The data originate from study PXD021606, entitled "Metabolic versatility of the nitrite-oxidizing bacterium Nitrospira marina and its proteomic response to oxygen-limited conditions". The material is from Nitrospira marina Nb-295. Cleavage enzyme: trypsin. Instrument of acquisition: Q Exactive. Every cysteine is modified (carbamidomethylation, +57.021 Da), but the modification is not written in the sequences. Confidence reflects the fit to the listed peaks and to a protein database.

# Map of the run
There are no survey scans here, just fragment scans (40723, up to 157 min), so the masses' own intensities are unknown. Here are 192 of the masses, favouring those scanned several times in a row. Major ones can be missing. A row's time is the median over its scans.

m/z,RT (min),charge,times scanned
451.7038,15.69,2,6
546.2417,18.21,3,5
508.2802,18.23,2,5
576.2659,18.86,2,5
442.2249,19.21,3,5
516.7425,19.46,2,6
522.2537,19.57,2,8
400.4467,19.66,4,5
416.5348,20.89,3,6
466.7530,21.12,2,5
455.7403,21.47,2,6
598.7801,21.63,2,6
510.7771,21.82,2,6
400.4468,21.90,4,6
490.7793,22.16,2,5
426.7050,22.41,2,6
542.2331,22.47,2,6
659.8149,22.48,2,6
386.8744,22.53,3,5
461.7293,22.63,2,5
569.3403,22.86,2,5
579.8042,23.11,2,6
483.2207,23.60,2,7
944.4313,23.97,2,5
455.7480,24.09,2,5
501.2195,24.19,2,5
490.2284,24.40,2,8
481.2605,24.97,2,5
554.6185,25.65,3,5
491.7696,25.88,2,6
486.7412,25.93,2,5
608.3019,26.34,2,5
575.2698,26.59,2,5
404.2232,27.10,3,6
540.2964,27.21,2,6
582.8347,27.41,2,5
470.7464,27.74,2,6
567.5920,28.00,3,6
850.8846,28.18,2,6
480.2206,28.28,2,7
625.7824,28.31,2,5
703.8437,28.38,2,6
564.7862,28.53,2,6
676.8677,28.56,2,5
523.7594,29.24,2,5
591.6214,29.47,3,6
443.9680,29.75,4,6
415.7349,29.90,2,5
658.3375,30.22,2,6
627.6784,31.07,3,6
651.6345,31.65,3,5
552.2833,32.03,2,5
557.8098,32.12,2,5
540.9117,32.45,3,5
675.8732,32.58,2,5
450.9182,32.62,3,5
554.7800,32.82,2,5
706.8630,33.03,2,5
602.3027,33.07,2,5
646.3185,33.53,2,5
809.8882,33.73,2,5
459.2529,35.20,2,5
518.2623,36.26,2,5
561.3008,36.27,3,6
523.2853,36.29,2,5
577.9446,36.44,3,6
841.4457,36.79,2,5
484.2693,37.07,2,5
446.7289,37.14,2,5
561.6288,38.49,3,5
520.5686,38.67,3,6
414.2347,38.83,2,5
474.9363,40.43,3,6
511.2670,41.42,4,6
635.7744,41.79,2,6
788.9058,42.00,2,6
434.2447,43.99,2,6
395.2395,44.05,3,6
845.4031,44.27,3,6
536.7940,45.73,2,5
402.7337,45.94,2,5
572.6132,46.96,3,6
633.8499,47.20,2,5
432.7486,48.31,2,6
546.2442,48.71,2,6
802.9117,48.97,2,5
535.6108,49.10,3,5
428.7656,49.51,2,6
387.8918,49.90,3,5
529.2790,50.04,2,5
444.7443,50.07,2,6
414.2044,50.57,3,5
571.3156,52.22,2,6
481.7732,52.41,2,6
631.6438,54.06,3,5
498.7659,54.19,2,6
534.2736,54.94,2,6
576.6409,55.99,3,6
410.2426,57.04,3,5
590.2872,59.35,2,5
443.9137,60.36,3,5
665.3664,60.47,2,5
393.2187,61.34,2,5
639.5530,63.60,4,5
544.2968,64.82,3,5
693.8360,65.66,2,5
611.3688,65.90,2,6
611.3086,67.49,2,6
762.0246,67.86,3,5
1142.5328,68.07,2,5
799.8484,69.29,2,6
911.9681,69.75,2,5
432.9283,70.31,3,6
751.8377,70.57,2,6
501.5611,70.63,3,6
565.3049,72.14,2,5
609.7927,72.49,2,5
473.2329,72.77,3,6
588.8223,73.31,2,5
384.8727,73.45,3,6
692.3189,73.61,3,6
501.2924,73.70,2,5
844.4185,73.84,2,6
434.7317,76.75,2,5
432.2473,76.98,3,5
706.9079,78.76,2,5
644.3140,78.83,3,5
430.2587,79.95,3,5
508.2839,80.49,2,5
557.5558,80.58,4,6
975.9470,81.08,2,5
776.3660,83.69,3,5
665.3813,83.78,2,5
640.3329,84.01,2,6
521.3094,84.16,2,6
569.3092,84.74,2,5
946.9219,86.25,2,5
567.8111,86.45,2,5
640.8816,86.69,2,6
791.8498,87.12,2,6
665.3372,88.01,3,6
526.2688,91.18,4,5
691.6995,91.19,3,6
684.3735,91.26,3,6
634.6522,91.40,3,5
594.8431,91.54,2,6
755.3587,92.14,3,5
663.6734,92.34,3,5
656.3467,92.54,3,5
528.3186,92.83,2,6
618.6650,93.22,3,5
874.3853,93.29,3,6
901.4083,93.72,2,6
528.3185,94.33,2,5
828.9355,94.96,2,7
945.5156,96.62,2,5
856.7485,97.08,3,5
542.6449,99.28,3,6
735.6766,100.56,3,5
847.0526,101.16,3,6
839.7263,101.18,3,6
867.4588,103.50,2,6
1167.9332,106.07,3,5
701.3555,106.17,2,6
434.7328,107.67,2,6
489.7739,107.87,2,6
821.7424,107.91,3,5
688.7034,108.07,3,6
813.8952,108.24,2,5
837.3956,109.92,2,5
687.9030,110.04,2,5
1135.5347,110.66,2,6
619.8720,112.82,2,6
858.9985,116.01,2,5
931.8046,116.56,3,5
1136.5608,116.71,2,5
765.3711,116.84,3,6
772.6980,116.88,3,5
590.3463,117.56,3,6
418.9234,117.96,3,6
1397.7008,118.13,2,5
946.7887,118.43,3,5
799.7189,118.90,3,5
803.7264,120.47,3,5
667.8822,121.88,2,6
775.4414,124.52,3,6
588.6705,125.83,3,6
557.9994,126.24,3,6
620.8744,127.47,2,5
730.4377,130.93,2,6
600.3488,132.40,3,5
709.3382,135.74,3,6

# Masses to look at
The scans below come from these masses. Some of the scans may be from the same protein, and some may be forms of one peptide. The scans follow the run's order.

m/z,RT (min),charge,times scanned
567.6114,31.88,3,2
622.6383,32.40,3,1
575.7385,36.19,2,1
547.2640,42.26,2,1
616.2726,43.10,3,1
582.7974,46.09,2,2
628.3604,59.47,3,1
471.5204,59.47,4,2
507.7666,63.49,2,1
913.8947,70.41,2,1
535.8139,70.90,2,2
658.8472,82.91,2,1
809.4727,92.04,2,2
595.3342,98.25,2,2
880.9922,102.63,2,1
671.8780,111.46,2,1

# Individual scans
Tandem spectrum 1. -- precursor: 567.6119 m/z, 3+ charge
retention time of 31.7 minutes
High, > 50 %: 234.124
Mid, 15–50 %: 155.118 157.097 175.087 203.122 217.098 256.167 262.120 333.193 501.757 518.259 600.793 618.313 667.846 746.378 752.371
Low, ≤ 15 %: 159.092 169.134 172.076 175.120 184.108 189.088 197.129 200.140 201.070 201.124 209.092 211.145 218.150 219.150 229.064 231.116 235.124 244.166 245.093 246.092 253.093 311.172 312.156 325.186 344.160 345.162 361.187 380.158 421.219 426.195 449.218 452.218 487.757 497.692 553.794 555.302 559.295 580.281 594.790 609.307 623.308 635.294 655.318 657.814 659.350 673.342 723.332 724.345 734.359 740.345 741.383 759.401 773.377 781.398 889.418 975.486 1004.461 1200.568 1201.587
Peptide: GVVMNPVDHPHGGGEGK[Methyl] (prob. 55%); else GVVMNPVDHPHGGGE[Methyl]GK (prob. 10%)
Protein: Large ribosomal subunit protein uL2 (rplB, A0A0K2GAK5, Nitrospira moscoviensis), if the peptide is right
Explained peaks (top candidate): 218.150 (y2); 518.259 (y6); 655.318 (y7); 752.371 (y8); 1004.461 (y10); 1200.568 (y12); 600.793 (y12++); 657.814 (y13++); 723.332 (y14++); 157.097 (b2); 256.167 (b3); 200.140 (y2-H2O); 201.124 (y2-NH3); 734.359 (y8-H2O); 311.172 (internal NPV); 312.156 (internal PVD); 345.162 (internal VMN); 449.218 (internal PVDH)

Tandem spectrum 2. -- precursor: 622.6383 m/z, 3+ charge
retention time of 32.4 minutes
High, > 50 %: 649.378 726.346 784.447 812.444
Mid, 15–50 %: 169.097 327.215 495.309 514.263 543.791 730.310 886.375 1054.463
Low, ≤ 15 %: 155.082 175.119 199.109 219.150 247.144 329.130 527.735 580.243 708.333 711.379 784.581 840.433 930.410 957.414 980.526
Peptide: GIRPAPGYPACPDHTEK (prob. 99%)
Protein: Methionine synthase (metH, A0A0K2GCU2, Nitrospira moscoviensis)
Explained peaks: 514.263 (y4); 726.346 (y6); 886.375 (y7); 957.414 (y8); 1054.463 (y9); 527.735 (y9++); 327.215 (b3); 495.309 (b5); 649.378 (b7); 812.444 (b8); 980.526 (b10); 708.333 (y6-H2O); 784.447 (a8); 155.082 (internal PG); 169.097 (internal PA); 329.130 (internal PAC)

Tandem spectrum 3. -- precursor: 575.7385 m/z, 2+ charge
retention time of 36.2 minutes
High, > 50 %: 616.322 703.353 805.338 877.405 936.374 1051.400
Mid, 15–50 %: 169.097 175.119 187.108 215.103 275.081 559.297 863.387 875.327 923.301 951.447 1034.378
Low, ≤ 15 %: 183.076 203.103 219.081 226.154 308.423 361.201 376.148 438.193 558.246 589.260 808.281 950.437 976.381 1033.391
Peptide: VDMSEYQEK, carrying a sodium ion in place of a proton (+21.982 Da) at an undetermined site (prob. 90%)
Protein: Negative regulator of genetic competence ClpC/MecB (clpC, A0A0K2GD33, Nitrospira moscoviensis)
Explained peaks: 589.260 (y4); 805.338 (y6); 936.374 (y7); 1051.400 (y8); 215.103 (b2); 1033.391 (y8-H2O); 1034.378 (y8-NH3); 187.108 (a2)

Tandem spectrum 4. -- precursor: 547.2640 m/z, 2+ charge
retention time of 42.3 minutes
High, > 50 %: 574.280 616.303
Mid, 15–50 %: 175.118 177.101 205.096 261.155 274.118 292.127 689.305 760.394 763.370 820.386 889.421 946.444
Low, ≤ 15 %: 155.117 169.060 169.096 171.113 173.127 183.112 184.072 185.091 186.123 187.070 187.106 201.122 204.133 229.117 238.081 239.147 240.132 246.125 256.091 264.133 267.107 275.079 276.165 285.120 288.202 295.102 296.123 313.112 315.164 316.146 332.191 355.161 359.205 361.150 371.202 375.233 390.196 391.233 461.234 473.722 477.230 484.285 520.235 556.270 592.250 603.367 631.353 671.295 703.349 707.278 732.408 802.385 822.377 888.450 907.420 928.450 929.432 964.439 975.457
Peptide: FGSIDPSEGGK (prob. 99%)
Protein: Plug domain-containing protein (NSPZN2_10631, A0ABM8QIS2, Nitrospira defluvii)
Explained peaks: 204.133 (y2); 261.155 (y3); 390.196 (y4); 477.230 (y5); 574.280 (y6); 689.305 (y7); 802.385 (y8); 889.421 (y9); 946.444 (y10); 473.722 (y10++); 205.096 (b2); 292.127 (b3); 520.235 (b5); 186.123 (y2-H2O); 187.106 (y2-NH3); 556.270 (y6-H2O); 671.295 (y7-H2O); 274.118 (b3-H2O); 177.101 (a2); 264.133 (a3); 169.060 (internal EG-H2O); 173.127 (internal SI-CO); 183.112 (internal SI-H2O); 185.091 (internal PS); 187.070 (internal EG); 201.122 (internal SI); 229.117 (internal ID); 316.146 (internal SID)

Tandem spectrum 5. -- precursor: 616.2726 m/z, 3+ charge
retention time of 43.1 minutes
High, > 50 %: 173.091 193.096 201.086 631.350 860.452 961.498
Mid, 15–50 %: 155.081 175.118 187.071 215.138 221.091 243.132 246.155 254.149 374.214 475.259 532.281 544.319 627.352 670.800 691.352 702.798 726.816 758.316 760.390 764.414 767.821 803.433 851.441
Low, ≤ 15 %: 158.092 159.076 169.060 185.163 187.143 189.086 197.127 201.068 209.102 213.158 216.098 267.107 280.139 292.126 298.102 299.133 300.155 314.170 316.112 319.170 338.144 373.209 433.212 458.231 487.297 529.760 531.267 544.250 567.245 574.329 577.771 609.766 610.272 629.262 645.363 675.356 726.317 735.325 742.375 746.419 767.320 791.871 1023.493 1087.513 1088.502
Peptide: AEIEGEMGDSHM[Oxidation]GLQAR (prob. 98%)
Protein: Protein RecA (recA, D8PDX9, Nitrospira defluvii)
Explained peaks: 175.118 (y1); 246.155 (y2); 374.214 (y3); 487.297 (y4); 544.319 (y5); 691.352 (y6); 458.231 (y8++); 544.250 (y10++); 609.766 (y11++); 702.798 (y13++); 767.320 (y14++); 201.086 (b2); 314.170 (b3); 158.092 (y1-NH3); 627.352 (y6-CH4SO); 764.414 (y7-CH4SO); 851.441 (y8-CH4SO); 1023.493 (y10-CH4SO); 577.771 (y11-CH4SO++); 670.800 (y13-CH4SO++); 735.325 (y14-CH4SO++); 758.316 (y14-H2O++); 173.091 (a2); 610.272 (precursor-H2O+++); 298.102 (internal EGE-H2O); 300.155 (internal IEG); 316.112 (internal EGE)

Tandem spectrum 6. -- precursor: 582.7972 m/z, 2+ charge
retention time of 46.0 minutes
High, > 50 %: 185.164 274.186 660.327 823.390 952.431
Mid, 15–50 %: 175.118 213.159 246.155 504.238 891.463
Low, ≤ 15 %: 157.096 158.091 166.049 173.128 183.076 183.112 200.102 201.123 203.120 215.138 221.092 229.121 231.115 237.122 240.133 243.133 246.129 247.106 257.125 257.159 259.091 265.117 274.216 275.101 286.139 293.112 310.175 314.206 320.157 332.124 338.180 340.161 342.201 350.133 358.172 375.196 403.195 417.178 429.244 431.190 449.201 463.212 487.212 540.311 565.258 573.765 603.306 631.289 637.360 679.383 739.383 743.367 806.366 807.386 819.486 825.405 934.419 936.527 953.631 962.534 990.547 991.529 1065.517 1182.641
Peptide: VIEYGVEEAR (prob. 99%)
Protein: Negative regulator of genetic competence ClpC/MecB (clpC, A0A0K2GD33, Nitrospira moscoviensis)
Explained peaks: 175.118 (y1); 246.155 (y2); 375.196 (y3); 504.238 (y4); 603.306 (y5); 660.327 (y6); 823.390 (y7); 952.431 (y8); 1065.517 (y9); 213.159 (b2); 342.201 (b3); 158.091 (y1-NH3); 358.172 (y3-NH3); 487.212 (y4-NH3); 806.366 (y7-NH3); 403.195 (y7-H2O++); 934.419 (y8-H2O); 185.164 (a2); 314.206 (a3); 157.096 (internal GV); 215.138 (internal IE-CO); 221.092 (internal YG); 243.133 (internal IE); 259.091 (internal EE); 265.117 (internal EY-CO); 275.101 (internal EY-H2O); 286.139 (internal GVE); 293.112 (internal EY); 320.157 (internal YGV); 332.124 (internal EYG-H2O); 350.133 (internal EYG); 449.201 (internal EYGV)

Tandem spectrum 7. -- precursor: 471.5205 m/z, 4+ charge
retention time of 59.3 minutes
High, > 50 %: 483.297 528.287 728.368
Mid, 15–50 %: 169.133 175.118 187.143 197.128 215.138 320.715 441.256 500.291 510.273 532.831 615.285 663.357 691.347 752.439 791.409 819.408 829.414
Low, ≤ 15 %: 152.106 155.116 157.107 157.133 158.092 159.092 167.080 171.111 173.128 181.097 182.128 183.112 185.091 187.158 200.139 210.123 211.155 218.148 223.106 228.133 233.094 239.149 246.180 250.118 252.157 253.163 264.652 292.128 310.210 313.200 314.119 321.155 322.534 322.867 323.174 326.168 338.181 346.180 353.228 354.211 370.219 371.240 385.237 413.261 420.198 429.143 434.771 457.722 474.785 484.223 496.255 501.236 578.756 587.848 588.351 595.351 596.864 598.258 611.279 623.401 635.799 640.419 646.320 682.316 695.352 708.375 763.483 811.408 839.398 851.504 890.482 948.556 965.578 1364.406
Peptide: no confident match

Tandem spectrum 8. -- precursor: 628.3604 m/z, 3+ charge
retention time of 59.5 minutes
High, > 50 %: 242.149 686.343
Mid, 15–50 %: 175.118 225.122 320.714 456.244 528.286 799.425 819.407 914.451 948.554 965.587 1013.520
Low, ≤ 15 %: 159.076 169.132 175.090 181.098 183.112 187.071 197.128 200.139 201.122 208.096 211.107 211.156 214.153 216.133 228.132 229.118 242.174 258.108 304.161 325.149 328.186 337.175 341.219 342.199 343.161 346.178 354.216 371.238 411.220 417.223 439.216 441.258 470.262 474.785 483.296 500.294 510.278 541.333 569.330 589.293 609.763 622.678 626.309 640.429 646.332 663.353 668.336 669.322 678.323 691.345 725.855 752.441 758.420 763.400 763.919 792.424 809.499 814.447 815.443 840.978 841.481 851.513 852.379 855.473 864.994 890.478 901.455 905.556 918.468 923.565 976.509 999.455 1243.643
Peptide: RVGGASYQVPVEIR[Methyl]PAR[Methyl] (prob. 35%); else RVGGASYQVPVE[Methyl]IR[Methyl]PAR (prob. 30%)
Protein: Small ribosomal subunit protein uS7 (rpsG, A0A0K2G9L3, Nitrospira moscoviensis), if the peptide is right
Explained peaks (top candidate): 640.429 (y5); 320.714 (y5++); 965.587 (y8); 483.296 (y8++); 814.447 (y15++); 441.258 (b5); 528.286 (b6); 691.345 (b7); 346.178 (b7++); 819.407 (b8); 918.468 (b9); 1243.643 (b12); 763.919 (b14++); 752.441 (y6-NH3); 851.513 (y7-NH3); 948.554 (y8-NH3); 474.785 (y8-NH3++); 855.473 (y16-NH3++); 510.278 (b6-H2O); 337.175 (b7-H2O++); 901.455 (b9-NH3); 500.294 (a6); 663.353 (a7); 890.478 (a9); 622.678 (precursor-NH3+++); 342.199 (internal VEI)

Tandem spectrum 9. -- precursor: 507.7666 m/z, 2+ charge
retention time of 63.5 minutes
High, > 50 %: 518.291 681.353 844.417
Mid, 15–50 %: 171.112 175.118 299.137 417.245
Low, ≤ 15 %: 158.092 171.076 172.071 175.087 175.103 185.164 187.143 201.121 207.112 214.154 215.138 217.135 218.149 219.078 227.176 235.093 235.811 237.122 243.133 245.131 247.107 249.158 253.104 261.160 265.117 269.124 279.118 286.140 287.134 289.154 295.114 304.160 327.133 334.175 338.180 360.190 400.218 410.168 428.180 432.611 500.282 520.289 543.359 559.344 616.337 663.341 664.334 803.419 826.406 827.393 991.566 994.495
Peptide: GLYYTLER (prob. 99%)
Protein: Proteasome accessory factor PafA2 (NIDE3057, D8PHL6, Nitrospira defluvii)
Explained peaks: 175.118 (y1); 304.160 (y2); 417.245 (y3); 518.291 (y4); 681.353 (y5); 844.417 (y6); 171.112 (b2); 334.175 (b3); 158.092 (y1-NH3); 287.134 (y2-NH3); 400.218 (y3-NH3); 500.282 (y4-H2O); 663.341 (y5-H2O); 826.406 (y6-H2O); 827.393 (y6-NH3); 187.143 (internal TL-CO); 215.138 (internal TL); 237.122 (internal YT-CO); 243.133 (internal LE); 247.107 (internal YT-H2O); 265.117 (internal YT); 299.137 (internal YY-CO); 327.133 (internal YY); 410.168 (internal YYT-H2O); 428.180 (internal YYT)

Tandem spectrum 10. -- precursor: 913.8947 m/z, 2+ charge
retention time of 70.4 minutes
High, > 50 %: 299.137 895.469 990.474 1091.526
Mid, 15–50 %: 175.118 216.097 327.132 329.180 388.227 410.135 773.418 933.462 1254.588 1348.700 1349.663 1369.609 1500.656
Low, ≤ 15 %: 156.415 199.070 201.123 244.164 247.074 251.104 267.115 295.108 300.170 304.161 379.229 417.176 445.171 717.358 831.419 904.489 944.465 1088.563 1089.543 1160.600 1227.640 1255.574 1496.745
Peptide: no confident match

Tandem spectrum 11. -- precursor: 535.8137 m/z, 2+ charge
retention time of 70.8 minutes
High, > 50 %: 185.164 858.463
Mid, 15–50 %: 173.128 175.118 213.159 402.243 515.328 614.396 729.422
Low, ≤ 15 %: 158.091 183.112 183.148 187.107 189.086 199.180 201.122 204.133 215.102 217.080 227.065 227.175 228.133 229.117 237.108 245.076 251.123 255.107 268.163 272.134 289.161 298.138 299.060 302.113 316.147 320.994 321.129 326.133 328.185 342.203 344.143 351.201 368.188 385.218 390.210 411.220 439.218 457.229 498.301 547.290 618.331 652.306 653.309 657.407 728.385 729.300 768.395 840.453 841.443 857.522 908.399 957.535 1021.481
Peptide: LVEDVLLNR (prob. 99%)
Protein: Methionine synthase (metH, A0A0K2GCU2, Nitrospira moscoviensis)
Explained peaks: 175.118 (y1); 289.161 (y2); 402.243 (y3); 515.328 (y4); 614.396 (y5); 729.422 (y6); 858.463 (y7); 957.535 (y8); 213.159 (b2); 342.203 (b3); 457.229 (b4); 158.091 (y1-NH3); 272.134 (y2-NH3); 385.218 (y3-NH3); 498.301 (y4-NH3); 840.453 (y7-H2O); 841.443 (y7-NH3); 439.218 (b4-H2O); 185.164 (a2); 187.107 (internal DV-CO); 199.180 (internal LL-CO); 201.122 (internal VE-CO); 215.102 (internal DV); 217.080 (internal ED-CO); 227.065 (internal ED-H2O); 227.175 (internal LL); 228.133 (internal LN); 229.117 (internal VE); 245.076 (internal ED); 326.133 (internal VED-H2O); 328.185 (internal DVL); 344.143 (internal VED)

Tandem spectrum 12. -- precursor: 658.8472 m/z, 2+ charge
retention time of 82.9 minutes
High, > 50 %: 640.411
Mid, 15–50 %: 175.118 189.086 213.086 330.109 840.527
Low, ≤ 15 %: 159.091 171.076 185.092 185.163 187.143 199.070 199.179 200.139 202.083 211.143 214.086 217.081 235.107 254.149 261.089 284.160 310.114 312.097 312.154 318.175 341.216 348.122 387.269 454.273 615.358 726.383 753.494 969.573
Peptide: ESMESLPGVVLR (prob. 99%)
Protein: Putative TonB-dependent receptor (NIDE0635, D8PAZ8, Nitrospira defluvii)
Explained peaks: 175.118 (y1); 387.269 (y3); 640.411 (y6); 753.494 (y7); 840.527 (y8); 969.573 (y9); 217.081 (b2); 348.122 (b3); 199.070 (b2-H2O); 330.109 (b3-H2O); 189.086 (a2); 211.143 (internal LP); 254.149 (internal PGV); 261.089 (internal ME)

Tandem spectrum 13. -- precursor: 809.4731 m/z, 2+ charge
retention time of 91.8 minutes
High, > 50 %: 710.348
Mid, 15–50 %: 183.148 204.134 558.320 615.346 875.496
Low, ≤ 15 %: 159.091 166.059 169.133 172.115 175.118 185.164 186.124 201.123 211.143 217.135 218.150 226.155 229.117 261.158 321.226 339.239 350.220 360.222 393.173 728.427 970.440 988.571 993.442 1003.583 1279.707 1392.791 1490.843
Peptide: KPIGSFIFLGPTGVGK (prob. 99%)
Protein: Negative regulator of genetic competence ClpC/MecB (clpC, A0A0K2GD33, Nitrospira moscoviensis)
Explained peaks: 204.134 (y2); 360.222 (y4); 558.320 (y6); 615.346 (y7); 728.427 (y8); 875.496 (y9); 988.571 (y10); 1279.707 (y13); 1392.791 (y14); 226.155 (b2); 339.239 (b3); 1003.583 (b9); 186.124 (y2-H2O); 321.226 (b3-H2O); 183.148 (internal PI-CO); 211.143 (internal PI); 261.158 (internal FI)

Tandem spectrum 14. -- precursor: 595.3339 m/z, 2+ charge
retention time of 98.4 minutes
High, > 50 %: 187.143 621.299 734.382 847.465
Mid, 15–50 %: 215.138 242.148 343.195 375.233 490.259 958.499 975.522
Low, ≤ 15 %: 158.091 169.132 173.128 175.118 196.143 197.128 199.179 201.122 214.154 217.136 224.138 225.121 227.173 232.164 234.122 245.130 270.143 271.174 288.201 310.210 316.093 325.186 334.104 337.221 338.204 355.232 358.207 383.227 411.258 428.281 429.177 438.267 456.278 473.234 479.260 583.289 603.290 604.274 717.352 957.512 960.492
Peptide: TLQLIMDSLR (prob. 99%)
Protein: Glycogen operon protein GlgX-like protein (glgX, A0A0K2GH55, Nitrospira moscoviensis)
Explained peaks: 175.118 (y1); 288.201 (y2); 375.233 (y3); 490.259 (y4); 621.299 (y5); 734.382 (y6); 847.465 (y7); 975.522 (y8); 215.138 (b2); 343.195 (b3); 456.278 (b4); 158.091 (y1-NH3); 271.174 (y2-NH3); 358.207 (y3-NH3); 473.234 (y4-NH3); 603.290 (y5-H2O); 604.274 (y5-NH3); 717.352 (y6-NH3); 957.512 (y8-H2O); 958.499 (y8-NH3); 479.260 (y8-H2O++); 197.128 (b2-H2O); 325.186 (b3-H2O); 438.267 (b4-H2O); 187.143 (a2); 428.281 (a4); 173.128 (internal SL-CO); 199.179 (internal LI-CO); 201.122 (internal SL); 214.154 (internal LQ-CO); 217.136 (internal IM-CO); 227.173 (internal LI); 242.148 (internal LQ); 245.130 (internal IM); 316.093 (internal MDS-H2O); 334.104 (internal MDS); 355.232 (internal LQL)

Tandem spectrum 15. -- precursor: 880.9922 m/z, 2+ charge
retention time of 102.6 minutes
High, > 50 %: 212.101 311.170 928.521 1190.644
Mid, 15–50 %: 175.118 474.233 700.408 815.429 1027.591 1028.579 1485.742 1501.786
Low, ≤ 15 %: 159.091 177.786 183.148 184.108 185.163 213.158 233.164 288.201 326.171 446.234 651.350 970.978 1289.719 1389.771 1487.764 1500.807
Peptide: FIPNVYVIDQQGVIR (prob. 99%)
Protein: Thiol:disulfide interchange protein DsbE (NSPZN2_110024, A0ABM8R6X5, Nitrospira defluvii)
Explained peaks: 175.118 (y1); 288.201 (y2); 700.408 (y6); 815.429 (y7); 928.521 (y8); 1027.591 (y9); 1190.644 (y10); 1289.719 (y11); 1500.807 (y13); 233.164 (a2); 184.108 (internal PN-CO); 185.163 (internal VI-CO); 212.101 (internal PN); 213.158 (internal VI); 311.170 (internal PNV); 474.233 (internal PNVY)

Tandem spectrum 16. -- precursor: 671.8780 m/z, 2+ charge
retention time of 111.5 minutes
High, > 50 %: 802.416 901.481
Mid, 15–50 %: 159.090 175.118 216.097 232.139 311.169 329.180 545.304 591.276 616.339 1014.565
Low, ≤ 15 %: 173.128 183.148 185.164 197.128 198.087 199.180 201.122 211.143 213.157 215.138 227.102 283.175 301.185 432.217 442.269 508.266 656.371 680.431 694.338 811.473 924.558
Peptide: GASLIVWAIAEGR (prob. 99%)
Protein: Glutamate synthase (NADPH) small chain (gltD, A0ABM8RF38, Nitrospira defluvii)
Explained peaks: 175.118 (y1); 232.139 (y2); 432.217 (y4); 545.304 (y5); 616.339 (y6); 802.416 (y7); 901.481 (y8); 1014.565 (y9); 216.097 (b3); 329.180 (b4); 442.269 (b5); 198.087 (b3-H2O); 311.169 (b4-H2O); 301.185 (a4); 173.128 (internal SL-CO); 185.164 (internal IV-CO); 201.122 (internal SL); 213.157 (internal IV); 159.090 (imm. W)

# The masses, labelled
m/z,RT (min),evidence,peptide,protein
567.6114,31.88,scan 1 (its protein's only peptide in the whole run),GVVMNPVDHPHGGGEGK[Methyl] (uncertain),"rplB, if the peptide is right (rests on one peptide)"
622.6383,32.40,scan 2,GIRPAPGYPACPDHTEK,metH
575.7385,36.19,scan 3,"VDMSEYQEK plus a sodium ion in place of a proton (+21.982 Da), site not determined",clpC
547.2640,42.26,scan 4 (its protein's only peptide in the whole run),FGSIDPSEGGK,Plug domain-containing protein (A0ABM8QIS2) (rests on one peptide)
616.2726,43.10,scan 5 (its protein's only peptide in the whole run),AEIEGEMGDSHM[Oxidation]GLQAR,recA (rests on one peptide)
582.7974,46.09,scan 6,VIEYGVEEAR,clpC
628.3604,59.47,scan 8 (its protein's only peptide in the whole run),RVGGASYQVPVEIR[Methyl]PAR[Methyl] (only a guess),"rpsG, if the peptide is right (rests on one peptide)"
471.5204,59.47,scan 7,unknown,-
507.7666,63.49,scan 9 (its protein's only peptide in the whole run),GLYYTLER,Proteasome accessory factor PafA2 (D8PHL6) (rests on one peptide)
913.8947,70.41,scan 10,unknown,-
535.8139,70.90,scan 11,LVEDVLLNR,metH
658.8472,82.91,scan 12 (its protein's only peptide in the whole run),ESMESLPGVVLR,Putative TonB-dependent receptor (D8PAZ8) (rests on one peptide)
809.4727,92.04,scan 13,KPIGSFIFLGPTGVGK,clpC
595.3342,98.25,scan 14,TLQLIMDSLR,glgX
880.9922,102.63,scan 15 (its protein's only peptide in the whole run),FIPNVYVIDQQGVIR,Thiol:disulfide interchange protein DsbE (A0ABM8R6X5) (rests on one peptide)
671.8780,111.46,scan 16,GASLIVWAIAEGR,gltD

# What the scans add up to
- Scans 2 and 11: 2 peptides of Methionine synthase (metH, A0A0K2GCU2, Nitrospira moscoviensis). These scans cover residues 619-627 and 1136-1152 of its 1232 residues.
- Scans 3, 6 and 13: 3 peptides of Negative regulator of genetic competence ClpC/MecB (clpC, A0A0K2GD33, Nitrospira moscoviensis). These scans cover residues 88-97, 533-548 and 569-577 of its 808 residues.